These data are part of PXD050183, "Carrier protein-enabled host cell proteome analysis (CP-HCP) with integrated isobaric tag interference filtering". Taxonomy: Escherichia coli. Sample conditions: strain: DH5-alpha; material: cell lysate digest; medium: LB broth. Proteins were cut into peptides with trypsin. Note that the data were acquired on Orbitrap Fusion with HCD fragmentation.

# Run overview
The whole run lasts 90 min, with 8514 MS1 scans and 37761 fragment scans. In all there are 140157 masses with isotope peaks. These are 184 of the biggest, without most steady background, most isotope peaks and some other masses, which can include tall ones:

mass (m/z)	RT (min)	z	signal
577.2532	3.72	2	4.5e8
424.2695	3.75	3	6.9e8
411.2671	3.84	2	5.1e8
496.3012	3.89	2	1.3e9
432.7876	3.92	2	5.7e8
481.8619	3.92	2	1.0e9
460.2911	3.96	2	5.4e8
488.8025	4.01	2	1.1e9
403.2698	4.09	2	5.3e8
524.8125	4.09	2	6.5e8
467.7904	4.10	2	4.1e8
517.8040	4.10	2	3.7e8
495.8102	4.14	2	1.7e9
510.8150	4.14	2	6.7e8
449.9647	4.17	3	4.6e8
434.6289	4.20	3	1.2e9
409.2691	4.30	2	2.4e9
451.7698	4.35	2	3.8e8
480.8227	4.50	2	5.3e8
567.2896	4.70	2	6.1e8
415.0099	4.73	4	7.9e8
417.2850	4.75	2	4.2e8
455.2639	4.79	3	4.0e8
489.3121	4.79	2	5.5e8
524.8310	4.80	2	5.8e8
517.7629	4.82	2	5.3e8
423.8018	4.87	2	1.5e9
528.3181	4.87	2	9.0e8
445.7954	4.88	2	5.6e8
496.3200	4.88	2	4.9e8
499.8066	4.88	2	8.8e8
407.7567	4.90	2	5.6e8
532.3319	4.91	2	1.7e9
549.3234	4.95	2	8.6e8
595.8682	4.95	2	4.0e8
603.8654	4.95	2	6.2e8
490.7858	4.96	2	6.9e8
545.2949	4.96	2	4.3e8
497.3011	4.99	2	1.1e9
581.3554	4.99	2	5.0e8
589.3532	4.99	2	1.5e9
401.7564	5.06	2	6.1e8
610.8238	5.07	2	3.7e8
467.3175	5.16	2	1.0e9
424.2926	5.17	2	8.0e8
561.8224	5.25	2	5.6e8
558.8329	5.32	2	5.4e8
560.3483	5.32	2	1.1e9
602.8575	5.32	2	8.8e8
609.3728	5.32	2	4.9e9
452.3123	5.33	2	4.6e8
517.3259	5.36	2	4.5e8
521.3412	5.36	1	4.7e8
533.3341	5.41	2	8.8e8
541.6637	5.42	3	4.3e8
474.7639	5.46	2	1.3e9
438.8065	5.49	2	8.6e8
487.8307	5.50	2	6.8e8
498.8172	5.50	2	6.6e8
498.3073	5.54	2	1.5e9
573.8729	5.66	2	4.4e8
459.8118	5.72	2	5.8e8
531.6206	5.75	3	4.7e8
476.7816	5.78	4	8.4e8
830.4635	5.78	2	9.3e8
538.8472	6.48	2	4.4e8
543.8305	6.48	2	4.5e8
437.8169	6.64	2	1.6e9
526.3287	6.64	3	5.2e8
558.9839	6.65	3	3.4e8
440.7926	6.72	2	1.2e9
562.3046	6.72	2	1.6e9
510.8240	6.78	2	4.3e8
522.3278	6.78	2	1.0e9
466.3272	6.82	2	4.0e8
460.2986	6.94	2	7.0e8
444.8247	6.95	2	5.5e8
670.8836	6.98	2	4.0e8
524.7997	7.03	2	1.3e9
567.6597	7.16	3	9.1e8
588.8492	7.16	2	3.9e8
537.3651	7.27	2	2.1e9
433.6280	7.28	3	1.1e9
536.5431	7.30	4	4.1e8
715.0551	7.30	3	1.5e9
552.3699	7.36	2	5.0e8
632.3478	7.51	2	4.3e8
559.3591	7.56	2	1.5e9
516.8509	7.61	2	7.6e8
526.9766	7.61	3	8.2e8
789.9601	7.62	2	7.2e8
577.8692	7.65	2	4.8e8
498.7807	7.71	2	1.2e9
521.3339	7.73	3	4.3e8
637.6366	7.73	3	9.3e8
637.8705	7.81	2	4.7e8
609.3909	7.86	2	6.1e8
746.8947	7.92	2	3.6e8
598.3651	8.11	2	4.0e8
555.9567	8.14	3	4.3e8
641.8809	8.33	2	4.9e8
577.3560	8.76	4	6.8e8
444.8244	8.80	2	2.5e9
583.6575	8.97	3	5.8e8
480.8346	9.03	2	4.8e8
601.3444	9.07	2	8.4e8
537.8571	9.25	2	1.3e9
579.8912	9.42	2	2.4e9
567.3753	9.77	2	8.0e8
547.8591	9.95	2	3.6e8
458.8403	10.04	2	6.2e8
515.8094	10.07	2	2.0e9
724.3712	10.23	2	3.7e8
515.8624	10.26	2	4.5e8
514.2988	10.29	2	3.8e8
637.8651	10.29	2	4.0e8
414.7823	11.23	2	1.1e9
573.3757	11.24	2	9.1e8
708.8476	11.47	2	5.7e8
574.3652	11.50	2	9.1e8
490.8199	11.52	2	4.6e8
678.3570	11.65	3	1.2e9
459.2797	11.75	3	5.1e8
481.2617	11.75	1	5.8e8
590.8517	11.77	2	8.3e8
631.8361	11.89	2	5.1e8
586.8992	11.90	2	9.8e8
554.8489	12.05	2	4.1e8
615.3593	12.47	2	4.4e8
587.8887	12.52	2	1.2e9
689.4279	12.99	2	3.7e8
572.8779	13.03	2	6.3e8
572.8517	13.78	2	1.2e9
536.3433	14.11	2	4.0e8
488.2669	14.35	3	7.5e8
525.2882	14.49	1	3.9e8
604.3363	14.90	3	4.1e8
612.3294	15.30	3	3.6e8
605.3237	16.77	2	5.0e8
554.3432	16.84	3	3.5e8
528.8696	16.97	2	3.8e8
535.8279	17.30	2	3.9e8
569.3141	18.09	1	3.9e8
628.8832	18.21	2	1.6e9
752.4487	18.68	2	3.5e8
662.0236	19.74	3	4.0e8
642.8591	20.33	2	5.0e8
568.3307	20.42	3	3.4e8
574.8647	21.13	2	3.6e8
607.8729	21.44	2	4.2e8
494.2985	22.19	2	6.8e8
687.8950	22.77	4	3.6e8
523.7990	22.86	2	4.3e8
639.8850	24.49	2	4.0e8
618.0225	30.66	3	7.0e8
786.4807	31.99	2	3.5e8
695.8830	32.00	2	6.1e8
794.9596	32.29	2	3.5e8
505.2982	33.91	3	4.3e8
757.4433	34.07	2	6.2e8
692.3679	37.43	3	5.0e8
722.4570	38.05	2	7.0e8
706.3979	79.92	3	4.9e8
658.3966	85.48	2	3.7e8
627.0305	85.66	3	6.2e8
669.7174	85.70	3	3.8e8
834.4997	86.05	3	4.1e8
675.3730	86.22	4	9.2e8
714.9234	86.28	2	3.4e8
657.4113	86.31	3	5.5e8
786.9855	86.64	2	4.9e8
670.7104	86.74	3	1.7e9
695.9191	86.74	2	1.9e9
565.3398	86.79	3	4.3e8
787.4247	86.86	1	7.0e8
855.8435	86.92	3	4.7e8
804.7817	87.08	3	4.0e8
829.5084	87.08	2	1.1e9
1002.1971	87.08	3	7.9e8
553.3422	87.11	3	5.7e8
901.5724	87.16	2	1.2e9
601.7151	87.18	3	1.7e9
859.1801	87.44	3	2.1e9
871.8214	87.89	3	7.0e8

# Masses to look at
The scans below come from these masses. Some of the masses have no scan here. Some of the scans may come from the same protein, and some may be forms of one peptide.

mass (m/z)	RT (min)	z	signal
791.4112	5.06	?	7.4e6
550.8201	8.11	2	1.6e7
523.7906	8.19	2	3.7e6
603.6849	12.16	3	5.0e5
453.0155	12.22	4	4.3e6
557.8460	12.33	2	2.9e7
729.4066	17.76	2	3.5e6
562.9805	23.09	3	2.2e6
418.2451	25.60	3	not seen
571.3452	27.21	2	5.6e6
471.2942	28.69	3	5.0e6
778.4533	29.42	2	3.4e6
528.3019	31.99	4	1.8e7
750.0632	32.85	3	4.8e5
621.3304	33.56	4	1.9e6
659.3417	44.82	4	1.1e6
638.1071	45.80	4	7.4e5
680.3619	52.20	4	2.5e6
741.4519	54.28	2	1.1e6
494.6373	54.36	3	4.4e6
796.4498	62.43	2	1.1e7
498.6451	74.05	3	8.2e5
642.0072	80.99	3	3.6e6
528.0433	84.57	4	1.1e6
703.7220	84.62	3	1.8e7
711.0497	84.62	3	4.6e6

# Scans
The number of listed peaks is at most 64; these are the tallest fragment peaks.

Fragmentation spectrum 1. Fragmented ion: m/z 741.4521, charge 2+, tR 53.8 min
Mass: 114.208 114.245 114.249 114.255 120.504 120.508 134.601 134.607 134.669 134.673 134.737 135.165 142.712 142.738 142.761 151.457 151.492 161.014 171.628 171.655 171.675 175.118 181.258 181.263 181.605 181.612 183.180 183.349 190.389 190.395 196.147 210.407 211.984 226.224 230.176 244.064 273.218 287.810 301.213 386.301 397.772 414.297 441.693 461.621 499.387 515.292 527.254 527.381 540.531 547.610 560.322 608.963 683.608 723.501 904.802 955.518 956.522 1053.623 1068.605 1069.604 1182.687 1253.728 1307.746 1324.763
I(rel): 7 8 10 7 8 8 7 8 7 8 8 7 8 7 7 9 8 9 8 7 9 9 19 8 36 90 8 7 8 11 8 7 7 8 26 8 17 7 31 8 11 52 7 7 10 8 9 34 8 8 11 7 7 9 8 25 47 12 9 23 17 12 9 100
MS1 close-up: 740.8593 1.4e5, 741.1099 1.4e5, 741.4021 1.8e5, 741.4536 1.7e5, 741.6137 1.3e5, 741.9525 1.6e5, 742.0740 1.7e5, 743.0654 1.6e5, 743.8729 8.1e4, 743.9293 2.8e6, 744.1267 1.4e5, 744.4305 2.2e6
Sequence: (+229.16)-AIIPVAEEVGVR
Match confidence: fairly high, 90%
Annotation:
y1	175.118
a1	273.218
b1	301.213
a2	386.301
b2	414.297
a3	499.387
b3	527.381
b5	723.501
y9	955.518
y10	1068.605

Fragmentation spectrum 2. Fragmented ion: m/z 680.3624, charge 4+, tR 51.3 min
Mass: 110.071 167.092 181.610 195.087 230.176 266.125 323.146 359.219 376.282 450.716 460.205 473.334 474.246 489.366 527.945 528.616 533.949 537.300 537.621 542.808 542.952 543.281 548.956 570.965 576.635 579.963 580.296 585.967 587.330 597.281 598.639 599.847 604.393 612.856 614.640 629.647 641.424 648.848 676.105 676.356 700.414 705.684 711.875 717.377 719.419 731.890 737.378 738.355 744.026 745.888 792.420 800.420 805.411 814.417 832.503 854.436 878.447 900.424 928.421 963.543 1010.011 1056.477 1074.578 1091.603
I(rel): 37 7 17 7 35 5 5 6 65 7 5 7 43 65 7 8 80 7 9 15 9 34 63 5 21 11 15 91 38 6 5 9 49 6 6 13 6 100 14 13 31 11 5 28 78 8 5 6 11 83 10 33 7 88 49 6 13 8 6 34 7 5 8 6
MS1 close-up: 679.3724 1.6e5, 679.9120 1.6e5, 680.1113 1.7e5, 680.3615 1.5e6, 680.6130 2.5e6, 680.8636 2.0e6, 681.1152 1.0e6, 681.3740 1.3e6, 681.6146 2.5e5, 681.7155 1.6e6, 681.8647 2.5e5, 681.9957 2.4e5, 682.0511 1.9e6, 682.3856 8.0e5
Sequence: (+229.16)-EDLIPMRPDHGHQMLDDLK(+229.16)
Match confidence: high, 99%
Annotation:
imm. H	110.071
internal HG-CO	167.092
internal HG	195.087
internal HQ	266.125
internal GHQ	323.146
b1	359.219
y1	376.282
internal HGHQ	460.205
b2	474.246
y2	489.366
y7-H2O^2+	537.300
b7^2+	542.808
b12^3+	543.281
b13^3+	585.967
b3	587.330
internal PMRPD	597.281
y3	604.393
b14^3+	629.647
b9^2+	648.848
precursor-NH3^4+	676.105
precursor-NH3^4+ M+1	676.356
b4	700.414
b16^3+	705.684
y10^2+	711.875
b10^2+	717.377
y4	719.419
b11-NH3^2+	737.378
b17^3+	744.026
b11^2+	745.888
b12-H2O^2+	805.411
b12^2+	814.417
y5	832.503
b13^2+	878.447
y6	963.543
y15^2+	1010.011
y7-NH3	1074.578
y7	1091.603

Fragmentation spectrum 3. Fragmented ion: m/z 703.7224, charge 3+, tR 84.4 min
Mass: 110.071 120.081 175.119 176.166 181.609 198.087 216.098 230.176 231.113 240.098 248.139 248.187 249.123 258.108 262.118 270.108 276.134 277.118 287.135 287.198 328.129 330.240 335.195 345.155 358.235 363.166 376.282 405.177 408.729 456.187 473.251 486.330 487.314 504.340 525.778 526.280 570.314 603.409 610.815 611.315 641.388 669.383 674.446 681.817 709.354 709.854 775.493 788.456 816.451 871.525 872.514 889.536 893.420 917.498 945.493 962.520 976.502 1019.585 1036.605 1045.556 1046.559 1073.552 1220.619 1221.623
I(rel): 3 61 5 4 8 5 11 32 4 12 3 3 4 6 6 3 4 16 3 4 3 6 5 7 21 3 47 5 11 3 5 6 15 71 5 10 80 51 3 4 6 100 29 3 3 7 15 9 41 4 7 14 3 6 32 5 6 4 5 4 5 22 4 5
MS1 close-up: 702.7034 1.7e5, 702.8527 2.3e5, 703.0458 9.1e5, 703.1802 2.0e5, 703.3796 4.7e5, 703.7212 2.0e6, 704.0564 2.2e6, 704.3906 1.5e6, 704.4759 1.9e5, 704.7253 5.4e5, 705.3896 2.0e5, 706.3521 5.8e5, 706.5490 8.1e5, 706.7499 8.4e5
Sequence: (+229.16)-GAPDVFEQFNTAVQK(+229.16)
Match confidence: high, 99%
Annotation:
imm. F	120.081
internal NT-H2O	198.087
internal NT	216.098
internal EQ-H2O	240.098
internal QF-CO	248.139
internal FE-CO	249.123
internal EQ	258.108
internal FN	262.118
internal QF	276.134
internal FE	277.118
internal NTA	287.135
b1	287.198
a2	330.240
b2	358.235
y1	376.282
y2-H2O	486.330
y2-NH3	487.314
y2	504.340
b4	570.314
y3	603.409
a5	641.388
b5	669.383
y4	674.446
y5	775.493
a6	788.456
b6	816.451
y6-H2O	871.525
y6-NH3	872.514
y6	889.536
a7	917.498
b7	945.493
y7-NH3	1019.585
y7	1036.605
a8	1045.556
a8 M+1	1046.559
b8	1073.552
b9	1220.619
b9 M+1	1221.623

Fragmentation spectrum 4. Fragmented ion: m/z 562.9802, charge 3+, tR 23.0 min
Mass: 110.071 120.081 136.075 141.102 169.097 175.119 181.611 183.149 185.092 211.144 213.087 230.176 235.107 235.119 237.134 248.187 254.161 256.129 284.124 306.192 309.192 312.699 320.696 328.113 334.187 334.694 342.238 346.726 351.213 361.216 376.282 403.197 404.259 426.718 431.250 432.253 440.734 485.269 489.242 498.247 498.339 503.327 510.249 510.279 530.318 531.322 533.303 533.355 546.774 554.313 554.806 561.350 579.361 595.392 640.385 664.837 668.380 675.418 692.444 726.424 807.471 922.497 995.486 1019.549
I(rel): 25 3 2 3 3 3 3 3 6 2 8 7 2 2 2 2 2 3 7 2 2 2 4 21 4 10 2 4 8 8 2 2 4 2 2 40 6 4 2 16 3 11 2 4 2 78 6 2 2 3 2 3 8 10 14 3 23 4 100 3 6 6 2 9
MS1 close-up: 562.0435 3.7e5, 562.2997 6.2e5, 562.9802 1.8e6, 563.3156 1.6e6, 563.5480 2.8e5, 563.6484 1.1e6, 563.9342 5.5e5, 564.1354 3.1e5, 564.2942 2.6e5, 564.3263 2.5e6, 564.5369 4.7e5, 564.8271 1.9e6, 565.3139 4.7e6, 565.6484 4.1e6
Sequence: (+229.16)-MAVHPDDPPRPIL
Match confidence: high, 99%
Annotation:
imm. H	110.071
internal PI-CO	183.149
internal PD-CO	185.092
internal PI	211.144
internal PD	213.087
internal HP	235.119
internal VH	237.134
internal PR	254.161
internal PDD	328.113
internal VHP	334.187
b4^2+	334.694
y3	342.238
y6^2+	346.726
internal PPR	351.213
b1	361.216
a2	404.259
b2	432.253
b6^2+	440.734
b7-H2O^2+	489.242
b7^2+	498.247
y4	498.339
a3	503.327
y9^2+	510.279
b3	531.322
b8^2+	546.774
internal PPRPI	561.350
y5	595.392
a4	640.385
b10-NH3^2+	664.837
b4	668.380
y6-NH3	675.418
y6	692.444
y7	807.471
y8	922.497
b7	995.486
y9	1019.549

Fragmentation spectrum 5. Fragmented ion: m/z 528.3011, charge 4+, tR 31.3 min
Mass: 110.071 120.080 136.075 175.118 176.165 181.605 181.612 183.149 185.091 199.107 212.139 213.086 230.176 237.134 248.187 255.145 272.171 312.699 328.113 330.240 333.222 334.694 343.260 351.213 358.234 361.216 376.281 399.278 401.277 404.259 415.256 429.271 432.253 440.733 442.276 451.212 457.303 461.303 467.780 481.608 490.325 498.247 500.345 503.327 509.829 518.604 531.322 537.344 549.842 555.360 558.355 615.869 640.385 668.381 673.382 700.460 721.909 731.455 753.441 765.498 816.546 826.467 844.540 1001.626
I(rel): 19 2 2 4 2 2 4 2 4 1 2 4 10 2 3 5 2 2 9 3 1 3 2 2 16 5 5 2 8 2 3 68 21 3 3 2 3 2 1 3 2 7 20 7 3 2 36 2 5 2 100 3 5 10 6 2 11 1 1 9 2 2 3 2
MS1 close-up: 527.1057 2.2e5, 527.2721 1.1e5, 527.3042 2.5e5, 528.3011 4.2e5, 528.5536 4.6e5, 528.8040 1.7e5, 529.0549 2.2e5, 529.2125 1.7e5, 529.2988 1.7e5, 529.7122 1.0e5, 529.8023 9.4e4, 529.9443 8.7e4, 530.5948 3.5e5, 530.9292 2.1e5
Relative to scan 4, this peptide measures about 423.26 Da heavier. Shared peaks include that scan's b4, b4^2+, b6^2+ and b7^2+. Moved by the same mass, divided by the ion's charge: scan 4's y3 to 765.498 (y7 here), y6^2+ to 558.355 (y10^2+ here), y9^2+ to 721.909 (y13^2+ here).
Sequence: (+229.16)-MAVHPDDPPRPILGLPR
Match confidence: high, 99%
Annotation:
imm. H	110.071
y1	175.118
internal PD-CO	185.091
internal PD	213.086
internal VH	237.134
y2-NH3	255.145
y2	272.171
internal PDD	328.113
b4^2+	334.694
internal PPR	351.213
b6^2+	440.733
y4	442.276
y8^2+	461.303
y13^3+	481.608
b7^2+	498.247
y9^2+	509.829
y10-NH3^2+	549.842
y5	555.360
y10^2+	558.355
y11^2+	615.869
b4	668.381
y12^2+	673.382
y13^2+	721.909
y7	765.498
y9-NH3	1001.626

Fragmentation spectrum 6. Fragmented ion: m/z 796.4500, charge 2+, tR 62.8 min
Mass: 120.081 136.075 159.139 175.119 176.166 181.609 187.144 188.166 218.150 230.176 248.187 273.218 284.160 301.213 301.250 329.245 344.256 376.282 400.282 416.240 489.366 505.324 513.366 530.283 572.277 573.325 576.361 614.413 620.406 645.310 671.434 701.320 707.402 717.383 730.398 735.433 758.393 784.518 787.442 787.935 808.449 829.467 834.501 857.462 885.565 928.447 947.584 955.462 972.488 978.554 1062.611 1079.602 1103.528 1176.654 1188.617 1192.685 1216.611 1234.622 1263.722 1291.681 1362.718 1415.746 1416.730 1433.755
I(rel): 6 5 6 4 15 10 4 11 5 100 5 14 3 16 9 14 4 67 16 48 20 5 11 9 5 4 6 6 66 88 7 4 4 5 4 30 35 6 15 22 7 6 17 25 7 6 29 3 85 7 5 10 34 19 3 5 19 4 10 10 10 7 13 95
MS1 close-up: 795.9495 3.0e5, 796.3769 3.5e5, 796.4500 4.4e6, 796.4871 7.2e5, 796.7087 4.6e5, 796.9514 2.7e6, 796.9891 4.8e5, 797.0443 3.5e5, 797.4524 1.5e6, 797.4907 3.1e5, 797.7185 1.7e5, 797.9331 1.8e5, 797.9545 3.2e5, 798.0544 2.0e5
Sequence: (+229.16)-ADNDLVDMIK(+229.16)
Match confidence: high, 99%
Annotation:
a1	273.218
b1	301.213
y1	376.282
b2	416.240
y2	489.366
b3	530.283
y3	620.406
b4	645.310
a5	730.398
y4	735.433
b5	758.393
precursor-H2O^2+	787.442
precursor-NH3^2+	787.935
a6	829.467
y5	834.501
b6	857.462
y6	947.584
b7-NH3	955.462
b7	972.488
y7	1062.611
b8	1103.528
y8	1176.654
a9	1188.617
b9	1216.611
y9	1291.681

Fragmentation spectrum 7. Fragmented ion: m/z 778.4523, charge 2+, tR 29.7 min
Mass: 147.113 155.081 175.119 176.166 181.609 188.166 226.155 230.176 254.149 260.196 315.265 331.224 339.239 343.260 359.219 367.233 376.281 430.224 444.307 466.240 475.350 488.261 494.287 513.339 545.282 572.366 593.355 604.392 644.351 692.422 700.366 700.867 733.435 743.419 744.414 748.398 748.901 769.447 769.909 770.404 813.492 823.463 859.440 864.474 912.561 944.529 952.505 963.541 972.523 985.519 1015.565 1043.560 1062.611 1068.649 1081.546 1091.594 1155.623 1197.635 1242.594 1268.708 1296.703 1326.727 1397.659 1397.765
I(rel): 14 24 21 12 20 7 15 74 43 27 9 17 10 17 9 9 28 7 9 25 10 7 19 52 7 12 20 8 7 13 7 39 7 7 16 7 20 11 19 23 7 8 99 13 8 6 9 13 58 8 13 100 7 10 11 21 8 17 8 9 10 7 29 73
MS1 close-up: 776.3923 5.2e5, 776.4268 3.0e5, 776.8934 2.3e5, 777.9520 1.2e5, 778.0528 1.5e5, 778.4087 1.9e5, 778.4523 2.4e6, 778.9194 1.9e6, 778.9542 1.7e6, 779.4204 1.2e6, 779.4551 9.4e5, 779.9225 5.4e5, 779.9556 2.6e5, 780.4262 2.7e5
Sequence: (+229.16)-TYVVMEEVK(+229.16)
Match confidence: high, 99%
Annotation:
b1	331.224
y1	376.281
y2	475.350
b2	494.287
b3	593.355
y3	604.392
b4	692.422
y4	733.435
precursor-H2O^2+	769.447
b5	823.463
y5	864.474
b6	952.505
y6	963.541
y7	1062.611
b7	1081.546

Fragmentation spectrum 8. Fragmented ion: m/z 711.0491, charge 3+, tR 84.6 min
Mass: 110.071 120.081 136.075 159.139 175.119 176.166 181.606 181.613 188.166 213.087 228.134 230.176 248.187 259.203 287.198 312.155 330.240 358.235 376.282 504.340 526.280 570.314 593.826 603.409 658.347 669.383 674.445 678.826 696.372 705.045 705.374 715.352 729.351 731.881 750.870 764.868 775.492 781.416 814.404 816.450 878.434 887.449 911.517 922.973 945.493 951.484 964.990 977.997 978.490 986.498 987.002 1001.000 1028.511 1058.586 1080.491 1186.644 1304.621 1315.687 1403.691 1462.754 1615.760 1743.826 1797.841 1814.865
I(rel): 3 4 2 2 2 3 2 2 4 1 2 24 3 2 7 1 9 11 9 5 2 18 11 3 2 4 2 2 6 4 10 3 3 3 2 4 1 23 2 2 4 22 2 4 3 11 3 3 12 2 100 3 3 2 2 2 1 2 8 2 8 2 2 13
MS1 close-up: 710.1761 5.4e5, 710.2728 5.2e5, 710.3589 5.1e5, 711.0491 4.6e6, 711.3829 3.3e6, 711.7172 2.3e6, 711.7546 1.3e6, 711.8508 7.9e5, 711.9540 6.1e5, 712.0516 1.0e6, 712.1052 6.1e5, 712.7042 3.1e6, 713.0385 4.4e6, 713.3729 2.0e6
Sequence: unassigned

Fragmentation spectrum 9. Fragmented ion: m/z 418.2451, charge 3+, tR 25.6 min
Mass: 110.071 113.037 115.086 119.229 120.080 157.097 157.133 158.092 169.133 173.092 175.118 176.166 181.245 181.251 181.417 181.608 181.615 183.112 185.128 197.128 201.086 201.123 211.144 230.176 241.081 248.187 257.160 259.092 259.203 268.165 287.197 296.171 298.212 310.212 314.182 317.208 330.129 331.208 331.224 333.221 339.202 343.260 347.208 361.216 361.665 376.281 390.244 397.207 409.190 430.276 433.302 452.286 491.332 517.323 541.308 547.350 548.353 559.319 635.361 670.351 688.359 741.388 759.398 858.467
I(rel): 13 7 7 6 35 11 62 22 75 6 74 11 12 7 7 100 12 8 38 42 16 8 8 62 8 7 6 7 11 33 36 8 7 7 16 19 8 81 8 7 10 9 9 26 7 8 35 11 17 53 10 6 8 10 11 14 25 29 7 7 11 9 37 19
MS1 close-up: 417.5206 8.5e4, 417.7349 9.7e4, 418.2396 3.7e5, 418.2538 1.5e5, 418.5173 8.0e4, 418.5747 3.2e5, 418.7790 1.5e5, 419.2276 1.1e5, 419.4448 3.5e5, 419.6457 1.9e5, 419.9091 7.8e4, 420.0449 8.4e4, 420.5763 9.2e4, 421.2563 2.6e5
Sequence: AIIPVAEEVGVR
Match confidence: fairly high, 90%
Annotation:
a2	157.133
y1-NH3	158.092
y1	175.118
b2	185.128
y2-NH3	257.160
internal PVA	268.165
b3	298.212
internal IPV	310.212
y3-NH3	314.182
internal AEE	330.129
y3	331.208
internal PVAE	397.207
y4	430.276
y5-H2O	541.308
y5	559.319
y6-H2O	670.351
y6	688.359
y7-H2O	741.388
y7	759.398
y8	858.467

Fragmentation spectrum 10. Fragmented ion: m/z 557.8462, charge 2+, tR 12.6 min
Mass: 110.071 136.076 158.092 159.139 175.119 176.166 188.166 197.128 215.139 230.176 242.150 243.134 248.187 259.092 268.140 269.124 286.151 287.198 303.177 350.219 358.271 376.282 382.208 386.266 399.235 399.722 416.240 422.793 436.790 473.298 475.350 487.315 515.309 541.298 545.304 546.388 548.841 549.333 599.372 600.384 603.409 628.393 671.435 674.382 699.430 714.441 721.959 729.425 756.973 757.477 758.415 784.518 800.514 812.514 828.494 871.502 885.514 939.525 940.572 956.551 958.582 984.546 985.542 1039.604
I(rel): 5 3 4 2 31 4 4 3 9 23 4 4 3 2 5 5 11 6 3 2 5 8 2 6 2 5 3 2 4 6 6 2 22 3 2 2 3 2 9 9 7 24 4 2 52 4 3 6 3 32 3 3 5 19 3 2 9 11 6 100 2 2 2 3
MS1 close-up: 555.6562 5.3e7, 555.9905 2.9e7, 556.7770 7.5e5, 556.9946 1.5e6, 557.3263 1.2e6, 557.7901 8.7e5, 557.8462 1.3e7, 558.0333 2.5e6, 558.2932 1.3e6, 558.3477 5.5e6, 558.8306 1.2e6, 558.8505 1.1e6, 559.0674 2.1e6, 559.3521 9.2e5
Sequence: (+229.16)-GVELAIQR
Match confidence: high, 99%
Annotation:
y1-NH3	158.092
y1	175.119
y2-NH3	286.151
b1	287.198
y2	303.177
a2	358.271
b2	386.266
y3-NH3	399.235
a3	487.315
b3	515.309
precursor-H2O^2+	548.841
precursor-NH3^2+	549.333
y5	600.384
b4	628.393
a5	671.435
b5	699.430
y6	729.425
a6	784.518
b6	812.514
y7	828.494
b7	940.572

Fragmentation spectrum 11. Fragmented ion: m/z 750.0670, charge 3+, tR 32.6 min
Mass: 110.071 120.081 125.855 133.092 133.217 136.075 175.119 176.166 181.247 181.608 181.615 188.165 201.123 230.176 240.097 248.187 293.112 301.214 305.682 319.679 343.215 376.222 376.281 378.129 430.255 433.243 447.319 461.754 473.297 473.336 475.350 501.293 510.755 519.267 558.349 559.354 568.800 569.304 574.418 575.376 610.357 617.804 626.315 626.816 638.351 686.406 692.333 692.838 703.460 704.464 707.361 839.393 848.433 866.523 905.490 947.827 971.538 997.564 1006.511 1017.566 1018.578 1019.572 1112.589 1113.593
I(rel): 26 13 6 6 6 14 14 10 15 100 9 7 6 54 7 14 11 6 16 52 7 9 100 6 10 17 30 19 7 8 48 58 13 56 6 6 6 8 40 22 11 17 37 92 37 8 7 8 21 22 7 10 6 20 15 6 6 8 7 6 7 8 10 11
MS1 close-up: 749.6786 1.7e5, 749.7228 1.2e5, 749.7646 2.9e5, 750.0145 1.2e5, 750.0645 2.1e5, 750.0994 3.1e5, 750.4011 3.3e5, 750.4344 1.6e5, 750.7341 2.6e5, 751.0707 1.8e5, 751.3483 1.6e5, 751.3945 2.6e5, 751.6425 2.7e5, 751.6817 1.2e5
Sequence: (+229.16)-EAAHLNGDVDMYEVVK(+229.16)
Match confidence: high, 99%
Annotation:
imm. H	110.071
imm. Y	136.075
b4^2+	319.679
b5^2+	376.222
y1	376.281
b2	430.255
b6^2+	433.243
b7^2+	461.754
a3	473.297
y2	475.350
b3	501.293
b8-NH3^2+	510.755
b8^2+	519.267
b9^2+	568.800
b9^2+ M+1	569.304
y3	574.418
a4	610.357
b10-NH3^2+	617.804
b10^2+	626.315
b4	638.351
y4	703.460
y5	866.523
b7-NH3	905.490
y6	997.564
y7	1112.589
y7 M+1	1113.593

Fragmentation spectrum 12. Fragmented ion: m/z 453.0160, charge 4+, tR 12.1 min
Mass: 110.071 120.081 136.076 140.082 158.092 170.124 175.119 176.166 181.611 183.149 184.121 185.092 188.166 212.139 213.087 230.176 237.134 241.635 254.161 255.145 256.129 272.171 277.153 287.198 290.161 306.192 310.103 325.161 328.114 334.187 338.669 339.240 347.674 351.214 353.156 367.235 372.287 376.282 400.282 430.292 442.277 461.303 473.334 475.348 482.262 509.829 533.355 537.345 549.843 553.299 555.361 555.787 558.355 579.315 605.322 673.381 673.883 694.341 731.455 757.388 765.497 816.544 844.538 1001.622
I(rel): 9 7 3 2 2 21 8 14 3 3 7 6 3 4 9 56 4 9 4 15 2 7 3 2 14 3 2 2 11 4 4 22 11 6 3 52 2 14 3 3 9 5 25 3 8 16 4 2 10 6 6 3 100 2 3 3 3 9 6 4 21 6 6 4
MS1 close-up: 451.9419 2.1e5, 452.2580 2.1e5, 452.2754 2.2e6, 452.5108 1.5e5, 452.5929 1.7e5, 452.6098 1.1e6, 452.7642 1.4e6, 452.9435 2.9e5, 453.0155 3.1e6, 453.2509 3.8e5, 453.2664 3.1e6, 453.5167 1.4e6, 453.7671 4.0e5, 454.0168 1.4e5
Relative to scan 5, the neutral mass is about 301.14 Da lighter. The peaks in common include that scan's y2, y4, y5, y7, y8^2+, y9^2+, y10^2+ and y12^2+. Shifted by that mass, divided by the ion's charge: scan 5's b6^2+ to 290.161 (b3^2+ here), b7^2+ to 347.674 (b4^2+ here).
Sequence: (+229.16)-HPDDPPRPILGLPR
Match confidence: high, 99%
Annotation:
imm. H	110.071
y1-NH3	158.092
y1	175.119
internal PD-CO	185.092
internal PD	213.087
y2-H2O	254.161
y2-NH3	255.145
y2	272.171
b3^2+	290.161
internal PDD	328.114
b4-H2O^2+	338.669
b4^2+	347.674
internal PPR	351.214
y4	442.277
y8^2+	461.303
y9^2+	509.829
y10-NH3^2+	549.843
y5	555.361
y10^2+	558.355
y12^2+	673.381
y12^2+ M+1	673.883
b4	694.341
y7	765.497
y9-NH3	1001.622

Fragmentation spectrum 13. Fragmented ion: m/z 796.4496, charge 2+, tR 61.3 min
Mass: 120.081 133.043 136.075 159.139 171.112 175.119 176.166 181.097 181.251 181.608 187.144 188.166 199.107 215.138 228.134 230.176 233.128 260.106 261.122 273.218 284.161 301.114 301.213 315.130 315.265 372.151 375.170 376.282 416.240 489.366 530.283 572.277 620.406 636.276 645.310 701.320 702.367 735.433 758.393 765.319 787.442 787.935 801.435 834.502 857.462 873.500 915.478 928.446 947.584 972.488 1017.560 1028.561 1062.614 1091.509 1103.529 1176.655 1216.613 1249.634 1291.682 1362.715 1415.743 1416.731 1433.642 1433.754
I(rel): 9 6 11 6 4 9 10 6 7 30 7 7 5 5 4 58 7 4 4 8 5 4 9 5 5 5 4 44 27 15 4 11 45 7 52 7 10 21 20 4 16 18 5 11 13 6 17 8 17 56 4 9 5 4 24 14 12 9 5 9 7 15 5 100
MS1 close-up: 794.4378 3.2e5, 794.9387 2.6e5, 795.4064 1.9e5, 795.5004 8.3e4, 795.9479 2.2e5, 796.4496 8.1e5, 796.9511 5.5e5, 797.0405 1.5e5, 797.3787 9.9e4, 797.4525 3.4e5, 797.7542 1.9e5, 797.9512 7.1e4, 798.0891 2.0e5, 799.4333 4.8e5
Same precursor as scan 6, but 2 min earlier. Shared peaks include scan 6's y2, y3, y4, y5, y6, y7, y8 and y9.
Sequence: (+229.16)-ADNDLVDMIK(+229.16)
Match confidence: high, 99%
Annotation:
a1	273.218
b1	301.213
y1	376.282
b2	416.240
y2	489.366
b3	530.283
y3	620.406
b4	645.310
y4	735.433
b5	758.393
precursor-H2O^2+	787.442
precursor-NH3^2+	787.935
y5	834.502
b6	857.462
y6	947.584
b7	972.488
y7	1062.614
b8	1103.529
y8	1176.655
b9	1216.613
y9	1291.682

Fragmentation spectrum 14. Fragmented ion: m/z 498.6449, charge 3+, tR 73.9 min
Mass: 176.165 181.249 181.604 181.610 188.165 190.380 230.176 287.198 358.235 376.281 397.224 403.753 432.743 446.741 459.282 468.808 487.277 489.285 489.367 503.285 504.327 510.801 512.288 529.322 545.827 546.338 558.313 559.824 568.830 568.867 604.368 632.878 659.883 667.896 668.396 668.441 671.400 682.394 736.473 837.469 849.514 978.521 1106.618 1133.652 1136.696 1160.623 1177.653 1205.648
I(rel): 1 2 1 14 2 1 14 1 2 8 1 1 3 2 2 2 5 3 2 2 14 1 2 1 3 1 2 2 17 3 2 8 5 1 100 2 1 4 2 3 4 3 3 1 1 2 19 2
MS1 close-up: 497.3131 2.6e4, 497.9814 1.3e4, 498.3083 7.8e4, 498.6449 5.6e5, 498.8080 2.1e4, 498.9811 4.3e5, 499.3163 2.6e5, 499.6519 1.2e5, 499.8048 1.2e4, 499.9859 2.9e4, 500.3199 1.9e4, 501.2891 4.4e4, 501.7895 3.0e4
Sequence: (+229.16)-QEYELIIK(+229.16)
Match confidence: low, 40%
Annotation:
whole tag	230.176
b1	358.235
y1	376.281
a2	459.282
b2	487.277
y2	489.367
y6^2+	504.327
y7	1136.696

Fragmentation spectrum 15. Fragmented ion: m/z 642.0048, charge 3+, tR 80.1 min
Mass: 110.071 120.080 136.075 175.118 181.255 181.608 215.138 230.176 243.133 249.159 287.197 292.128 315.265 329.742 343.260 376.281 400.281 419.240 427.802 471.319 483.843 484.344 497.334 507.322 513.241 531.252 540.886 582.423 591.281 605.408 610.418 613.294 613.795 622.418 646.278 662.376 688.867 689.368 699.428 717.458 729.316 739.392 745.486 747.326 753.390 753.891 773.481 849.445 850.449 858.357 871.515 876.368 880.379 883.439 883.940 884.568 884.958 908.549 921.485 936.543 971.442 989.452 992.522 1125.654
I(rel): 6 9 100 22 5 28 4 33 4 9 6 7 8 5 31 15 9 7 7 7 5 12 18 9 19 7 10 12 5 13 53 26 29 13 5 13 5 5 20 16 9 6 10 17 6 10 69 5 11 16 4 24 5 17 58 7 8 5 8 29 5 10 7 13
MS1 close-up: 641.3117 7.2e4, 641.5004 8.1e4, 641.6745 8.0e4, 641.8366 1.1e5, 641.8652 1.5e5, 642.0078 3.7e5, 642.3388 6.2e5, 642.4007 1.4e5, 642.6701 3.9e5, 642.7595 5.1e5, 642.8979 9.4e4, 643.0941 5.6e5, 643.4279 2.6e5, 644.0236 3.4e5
Sequence: unknown

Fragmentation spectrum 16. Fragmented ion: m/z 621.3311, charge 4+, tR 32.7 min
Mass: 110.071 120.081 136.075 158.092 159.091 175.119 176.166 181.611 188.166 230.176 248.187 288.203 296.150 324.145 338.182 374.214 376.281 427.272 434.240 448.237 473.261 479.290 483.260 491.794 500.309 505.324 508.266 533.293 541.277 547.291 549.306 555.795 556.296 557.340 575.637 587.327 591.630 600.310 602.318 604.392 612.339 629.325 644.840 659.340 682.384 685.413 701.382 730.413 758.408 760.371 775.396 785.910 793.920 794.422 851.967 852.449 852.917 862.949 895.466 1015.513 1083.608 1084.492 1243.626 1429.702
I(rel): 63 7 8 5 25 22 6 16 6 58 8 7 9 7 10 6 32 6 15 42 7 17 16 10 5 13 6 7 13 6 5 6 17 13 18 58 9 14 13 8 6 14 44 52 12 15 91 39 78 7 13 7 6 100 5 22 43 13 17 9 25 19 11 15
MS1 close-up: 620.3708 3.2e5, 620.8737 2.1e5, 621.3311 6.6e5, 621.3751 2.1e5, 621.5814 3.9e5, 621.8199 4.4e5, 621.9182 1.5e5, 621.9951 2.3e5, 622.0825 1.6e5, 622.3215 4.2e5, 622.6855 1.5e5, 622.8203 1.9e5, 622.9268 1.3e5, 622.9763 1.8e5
Sequence: (+229.16)-GWEGVHWLDSEK(+229.16)PEQAR
Match confidence: high, 99%
Annotation:
imm. H	110.071
y1-NH3	158.092
imm. W	159.091
y1	175.119
internal HW-CO	296.150
internal HW	324.145
y3	374.214
b6^2+	448.237
y6^2+	479.290
b7^2+	541.277
y12^3+	575.637
y8^2+	587.327
y5	600.310
b3	602.318
y9^2+	644.840
b4	659.340
y10^2+	701.382
a5	730.413
b5	758.408
y11-NH3^2+	785.910
y11^2+	794.422
y12^2+	862.949
b6	895.466

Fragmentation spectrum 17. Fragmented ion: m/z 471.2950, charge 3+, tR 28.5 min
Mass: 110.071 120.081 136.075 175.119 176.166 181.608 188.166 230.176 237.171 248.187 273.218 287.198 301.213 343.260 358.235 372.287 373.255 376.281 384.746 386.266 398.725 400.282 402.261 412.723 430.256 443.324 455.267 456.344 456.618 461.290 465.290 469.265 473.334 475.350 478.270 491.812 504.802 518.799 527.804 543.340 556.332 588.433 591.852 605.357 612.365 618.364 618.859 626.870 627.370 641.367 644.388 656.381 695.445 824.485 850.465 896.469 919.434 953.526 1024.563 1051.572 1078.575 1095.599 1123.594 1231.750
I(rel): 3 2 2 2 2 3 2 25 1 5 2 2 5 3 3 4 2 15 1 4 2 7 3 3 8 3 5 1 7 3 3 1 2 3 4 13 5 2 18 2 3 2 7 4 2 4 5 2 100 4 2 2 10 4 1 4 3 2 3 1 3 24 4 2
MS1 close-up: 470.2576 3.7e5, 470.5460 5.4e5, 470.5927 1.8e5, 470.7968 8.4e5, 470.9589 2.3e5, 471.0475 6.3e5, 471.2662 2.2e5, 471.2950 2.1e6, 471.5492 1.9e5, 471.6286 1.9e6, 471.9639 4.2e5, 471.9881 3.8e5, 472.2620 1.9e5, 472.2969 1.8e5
Sequence: no confident match

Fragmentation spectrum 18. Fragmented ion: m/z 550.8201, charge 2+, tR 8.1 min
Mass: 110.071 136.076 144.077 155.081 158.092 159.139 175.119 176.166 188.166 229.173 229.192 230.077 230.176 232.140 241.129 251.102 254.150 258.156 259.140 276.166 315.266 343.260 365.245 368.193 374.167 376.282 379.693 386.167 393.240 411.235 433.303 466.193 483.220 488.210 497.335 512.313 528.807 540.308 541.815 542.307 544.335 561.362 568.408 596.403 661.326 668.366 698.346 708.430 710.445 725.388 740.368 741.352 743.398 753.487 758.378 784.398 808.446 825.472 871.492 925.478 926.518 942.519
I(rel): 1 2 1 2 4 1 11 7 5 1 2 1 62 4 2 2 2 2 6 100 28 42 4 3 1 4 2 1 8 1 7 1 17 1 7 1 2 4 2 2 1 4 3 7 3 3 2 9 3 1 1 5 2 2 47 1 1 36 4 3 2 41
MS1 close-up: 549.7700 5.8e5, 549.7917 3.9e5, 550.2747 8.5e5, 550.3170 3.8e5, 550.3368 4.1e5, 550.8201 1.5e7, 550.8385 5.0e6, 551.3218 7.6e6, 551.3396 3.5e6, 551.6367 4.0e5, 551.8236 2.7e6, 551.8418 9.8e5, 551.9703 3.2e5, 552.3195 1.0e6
Sequence: (+229.16)-LPGVNDTR
Match confidence: high, 99%
Annotation:
internal PG	155.081
y1-NH3	158.092
y1	175.119
internal ND	230.077
internal PGV	254.150
y2-H2O	258.156
y2-NH3	259.140
y2	276.166
a1	315.266
b1	343.260
internal PGVN	368.193
y3-NH3	374.167
y7^2+	379.693
internal GVND	386.167
internal PGVND	483.220
y4-NH3	488.210
b3	497.335
precursor-H2O^2+	541.815
precursor-NH3^2+	542.307
a4	568.408
b4	596.403
y6	661.326
b5	710.445
y7-H2O	740.368
y7-NH3	741.352
y7	758.378
b6-NH3	808.446
b6	825.472
b7	926.518

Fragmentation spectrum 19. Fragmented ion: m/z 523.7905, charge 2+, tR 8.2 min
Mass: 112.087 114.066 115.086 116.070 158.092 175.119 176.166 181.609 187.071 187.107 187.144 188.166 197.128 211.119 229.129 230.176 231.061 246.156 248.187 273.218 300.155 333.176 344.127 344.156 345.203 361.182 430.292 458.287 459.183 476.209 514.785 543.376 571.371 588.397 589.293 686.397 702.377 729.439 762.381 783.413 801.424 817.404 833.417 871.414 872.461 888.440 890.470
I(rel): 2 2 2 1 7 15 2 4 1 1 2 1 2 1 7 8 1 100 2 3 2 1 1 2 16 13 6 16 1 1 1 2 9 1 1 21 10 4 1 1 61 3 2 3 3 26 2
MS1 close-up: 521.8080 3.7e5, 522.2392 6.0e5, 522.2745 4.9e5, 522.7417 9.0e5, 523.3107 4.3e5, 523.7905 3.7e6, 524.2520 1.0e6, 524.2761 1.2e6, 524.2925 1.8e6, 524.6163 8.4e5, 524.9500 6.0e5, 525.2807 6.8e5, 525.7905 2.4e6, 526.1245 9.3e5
Sequence: (+229.16)-DLIDDAR
Match confidence: high, 99%
Annotation:
imm. R-NH3	112.087
y1-NH3	158.092
y1	175.119
internal DA	187.071
y2-NH3	229.129
internal DD	231.061
y2	246.156
y3-NH3	344.156
b1	345.203
y3	361.182
a2	430.292
b2	458.287
y4-NH3	459.183
y4	476.209
precursor-H2O^2+	514.785
a3	543.376
b3	571.371
y5	589.293
b4	686.397
y6	702.377
b5-H2O	783.413
b5	801.424
b6	872.461

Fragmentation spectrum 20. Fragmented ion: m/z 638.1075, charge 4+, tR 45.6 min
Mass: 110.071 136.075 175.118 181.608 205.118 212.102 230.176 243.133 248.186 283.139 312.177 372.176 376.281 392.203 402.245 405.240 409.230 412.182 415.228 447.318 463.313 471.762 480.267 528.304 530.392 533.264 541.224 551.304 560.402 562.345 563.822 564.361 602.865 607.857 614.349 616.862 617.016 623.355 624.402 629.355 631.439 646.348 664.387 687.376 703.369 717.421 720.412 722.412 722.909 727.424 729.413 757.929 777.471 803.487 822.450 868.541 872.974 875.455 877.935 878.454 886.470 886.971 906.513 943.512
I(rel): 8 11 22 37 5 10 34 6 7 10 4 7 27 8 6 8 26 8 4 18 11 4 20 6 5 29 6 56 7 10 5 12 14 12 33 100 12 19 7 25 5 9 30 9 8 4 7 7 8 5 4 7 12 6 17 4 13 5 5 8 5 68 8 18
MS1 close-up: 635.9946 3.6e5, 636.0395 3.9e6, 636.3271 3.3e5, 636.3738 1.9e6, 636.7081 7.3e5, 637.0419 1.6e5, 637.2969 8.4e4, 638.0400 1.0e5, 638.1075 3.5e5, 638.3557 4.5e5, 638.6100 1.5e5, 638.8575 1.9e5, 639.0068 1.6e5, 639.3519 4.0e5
Sequence: (+229.16)-GMDIGTAK(+229.16)PNAEELLAAPHR
Match confidence: high, 99%
Annotation:
imm. H	110.071
y1	175.118
y3^2+	205.118
internal PN	212.102
internal EL	243.133
internal PNA	283.139
y2	312.177
internal EEL	372.176
y3-NH3	392.203
y3	409.230
internal PNAE	412.182
y4	480.267
b3	533.264
internal PNAEE	541.224
y5	551.304
b8-H2O^2+	607.857
b8^2+	616.862
b4	646.348
y6	664.387
b5	703.369
b10^2+	722.412
b10^2+ M+1	722.909
b11^2+	757.929
y7	777.471
b12^2+	822.450
b7	875.455
b13-NH3^2+	878.454
b13^2+	886.971
y8	906.513
b14^2+	943.512

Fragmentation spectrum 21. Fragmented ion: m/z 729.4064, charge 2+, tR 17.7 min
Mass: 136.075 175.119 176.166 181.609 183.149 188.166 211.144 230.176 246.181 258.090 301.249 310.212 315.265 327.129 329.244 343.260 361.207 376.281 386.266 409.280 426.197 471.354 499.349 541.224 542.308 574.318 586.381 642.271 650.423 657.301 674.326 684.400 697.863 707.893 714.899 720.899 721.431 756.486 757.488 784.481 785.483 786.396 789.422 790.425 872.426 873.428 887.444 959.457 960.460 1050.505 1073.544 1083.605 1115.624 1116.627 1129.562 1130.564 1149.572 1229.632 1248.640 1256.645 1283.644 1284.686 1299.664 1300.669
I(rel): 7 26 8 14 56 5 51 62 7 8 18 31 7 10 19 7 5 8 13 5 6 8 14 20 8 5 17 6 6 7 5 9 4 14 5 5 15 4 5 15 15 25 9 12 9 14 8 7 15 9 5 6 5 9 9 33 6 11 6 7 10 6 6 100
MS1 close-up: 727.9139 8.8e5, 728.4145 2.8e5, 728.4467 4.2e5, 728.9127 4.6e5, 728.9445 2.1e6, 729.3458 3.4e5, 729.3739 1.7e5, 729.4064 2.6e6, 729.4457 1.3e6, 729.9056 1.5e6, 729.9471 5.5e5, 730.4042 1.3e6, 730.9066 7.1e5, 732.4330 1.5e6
Sequence: (+229.16)-VGLSPTPC(+57.02)LER
Match confidence: high, 99%
Annotation:
y1	175.119
a1	301.249
b1	329.244
b2	386.266
a3	471.354
b3	499.349
b4	586.381
y5-NH3	657.301
y5	674.326
precursor-NH3^2+	720.899
a6	756.486
b6	784.481
b6 M+1	785.483
y7	872.426
y8	959.457
y10	1129.562

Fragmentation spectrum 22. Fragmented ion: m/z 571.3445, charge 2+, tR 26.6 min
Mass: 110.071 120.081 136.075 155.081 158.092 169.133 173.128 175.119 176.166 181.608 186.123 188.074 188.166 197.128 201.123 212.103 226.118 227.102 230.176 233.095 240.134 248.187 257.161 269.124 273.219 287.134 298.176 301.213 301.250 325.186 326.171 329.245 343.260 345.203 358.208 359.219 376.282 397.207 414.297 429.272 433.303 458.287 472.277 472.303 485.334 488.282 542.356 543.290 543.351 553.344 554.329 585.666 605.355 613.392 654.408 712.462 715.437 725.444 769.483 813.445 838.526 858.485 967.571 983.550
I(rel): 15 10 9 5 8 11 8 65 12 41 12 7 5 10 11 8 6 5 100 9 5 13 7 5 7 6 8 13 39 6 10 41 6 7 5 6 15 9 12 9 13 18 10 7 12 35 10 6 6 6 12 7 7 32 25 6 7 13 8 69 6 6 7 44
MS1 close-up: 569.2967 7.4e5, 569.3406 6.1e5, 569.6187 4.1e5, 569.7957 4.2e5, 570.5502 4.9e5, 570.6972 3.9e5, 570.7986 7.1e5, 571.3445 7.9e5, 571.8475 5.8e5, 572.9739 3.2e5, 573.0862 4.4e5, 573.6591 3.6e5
Sequence: (+229.16)-VPLDALER
Match confidence: fairly high, 95%
Annotation:
y1-NH3	158.092
y1	175.119
y2-NH3	287.134
a1	301.250
internal PLD	326.171
b1	329.245
internal PLDA	397.207
y4	488.282
b4	654.408
b5	725.444
y7	813.445
b6	838.526
b7	967.571

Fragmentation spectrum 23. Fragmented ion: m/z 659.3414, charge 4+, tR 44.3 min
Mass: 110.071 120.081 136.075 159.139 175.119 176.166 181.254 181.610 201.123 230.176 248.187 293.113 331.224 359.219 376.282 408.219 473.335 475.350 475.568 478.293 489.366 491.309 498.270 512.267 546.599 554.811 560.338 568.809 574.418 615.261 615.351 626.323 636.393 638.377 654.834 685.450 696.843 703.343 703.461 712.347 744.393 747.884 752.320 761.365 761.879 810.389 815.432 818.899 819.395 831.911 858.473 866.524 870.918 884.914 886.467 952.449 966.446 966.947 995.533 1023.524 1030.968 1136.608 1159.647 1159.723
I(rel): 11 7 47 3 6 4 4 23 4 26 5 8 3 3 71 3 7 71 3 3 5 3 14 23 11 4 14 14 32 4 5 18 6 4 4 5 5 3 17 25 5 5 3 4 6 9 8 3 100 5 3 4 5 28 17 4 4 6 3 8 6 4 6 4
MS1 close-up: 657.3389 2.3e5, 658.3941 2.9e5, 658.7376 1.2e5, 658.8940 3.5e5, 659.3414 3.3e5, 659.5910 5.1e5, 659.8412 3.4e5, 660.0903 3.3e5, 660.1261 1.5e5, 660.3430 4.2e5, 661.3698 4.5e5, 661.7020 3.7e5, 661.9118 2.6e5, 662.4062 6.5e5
Against scan 11, the neutral mass is about 386.16 Da heavier. Shared peaks include that scan's y1, y2, y3, y4 and y5. Shifted by that mass, divided by the ion's charge: that scan's b6^2+ to 626.323 (b9^2+ here), b7^2+ to 654.834 (b10^2+ here), b8^2+ to 712.347 (b11^2+ here), b9^2+ to 761.879 (b12^2+ here), b10^2+ to 819.395 (b13^2+ here).
Sequence: (+229.16)-TFHEAAHLN(+0.98)GDVDMYEVVK(+229.16)
Match confidence: high, 99%
Annotation:
imm. H	110.071
imm. F	120.081
imm. Y	136.075
internal YE	293.113
b1	331.224
y1	376.282
b5^2+	408.219
y2	475.350
b2	478.293
b7^2+	512.267
b13^3+	546.599
b8^2+	568.809
y3	574.418
b3	615.351
b9^2+	626.323
b10^2+	654.834
y4-H2O	685.450
b11-H2O^2+	703.343
y4	703.461
b11^2+	712.347
b4	744.393
b12^2+	761.879
b13-H2O^2+	810.389
b5	815.432
b13^2+	819.395
a6	858.473
y5	866.524
b14^2+	884.914
b6	886.467
b15^2+	966.446
b15^2+ M+1	966.947
a7	995.533
b7	1023.524
b16^2+	1030.968
b8	1136.608

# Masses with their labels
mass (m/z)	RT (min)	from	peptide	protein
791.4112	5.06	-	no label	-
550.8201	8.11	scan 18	(+229.16)-LPGVNDTR	lrp
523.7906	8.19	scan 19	(+229.16)-DLIDDAR	ispA
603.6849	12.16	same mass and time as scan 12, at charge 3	(+229.16)-HPDDPPRPILGLPR	uxuA
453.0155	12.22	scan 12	(+229.16)-HPDDPPRPILGLPR	uxuA
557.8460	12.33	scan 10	(+229.16)-GVELAIQR	uxuA
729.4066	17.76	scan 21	(+229.16)-VGLSPTPC(+57.02)LER	lrp
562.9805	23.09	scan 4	(+229.16)-MAVHPDDPPRPIL	uxuA
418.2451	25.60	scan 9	AIIPVAEEVGVR	uxuA
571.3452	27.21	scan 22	(+229.16)-VPLDALER	ispA
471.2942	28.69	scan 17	no label	-
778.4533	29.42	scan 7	(+229.16)-TYVVMEEVK(+229.16)	lrp
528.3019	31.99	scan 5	(+229.16)-MAVHPDDPPRPILGLPR	uxuA
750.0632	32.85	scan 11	(+229.16)-EAAHLNGDVDMYEVVK(+229.16)	uxuA
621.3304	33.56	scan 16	(+229.16)-GWEGVHWLDSEK(+229.16)PEQAR	miaA
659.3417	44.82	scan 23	(+229.16)-TFHEAAHLN(+0.98)GDVDMYEVVK(+229.16)	uxuA
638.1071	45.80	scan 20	(+229.16)-GMDIGTAK(+229.16)PNAEELLAAPHR	miaA
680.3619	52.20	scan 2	(+229.16)-EDLIPMRPDHGHQMLDDLK(+229.16)	uxuA
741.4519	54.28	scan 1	(+229.16)-AIIPVAEEVGVR	uxuA
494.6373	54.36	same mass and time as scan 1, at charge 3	(+229.16)-AIIPVAEEVGVR	uxuA
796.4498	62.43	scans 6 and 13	(+229.16)-ADNDLVDMIK(+229.16)	uxuA
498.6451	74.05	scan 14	(+229.16)-QEYELIIK(+229.16) (only a guess)	-
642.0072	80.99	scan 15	no label	-
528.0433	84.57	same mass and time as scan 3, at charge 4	(+229.16)-GAPDVFEQFNTAVQK(+229.16)	lrp
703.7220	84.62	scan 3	(+229.16)-GAPDVFEQFNTAVQK(+229.16)	lrp
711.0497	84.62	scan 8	no label	-

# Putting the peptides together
- Scans 1, 2, 4, 5, 6, 9, 10, 11, 12, 13 and 23: 9 peptides of Mannonate dehydratase (uxuA, P24215). These scans cover residues 218-246, 279-288, 310-328, 343-361 and 382-389 of its 394 residues.
- Scans 3, 7, 18 and 21: 4 peptides of Leucine-responsive regulatory protein (lrp, P0ACJ2). These scans cover residues 38-48, 85-99 and 138-154 of its 164 residues.
- Scans 16 and 20: 2 peptides of tRNA dimethylallyltransferase (miaA, Q8XDN3). These scans cover residues 49-68 and 288-304 of its 316 residues.
- Scans 19 and 22: 2 peptides of Farnesyl diphosphate synthase (ispA, P22939). These scans cover residues 169-176 and 265-271 of its 299 residues.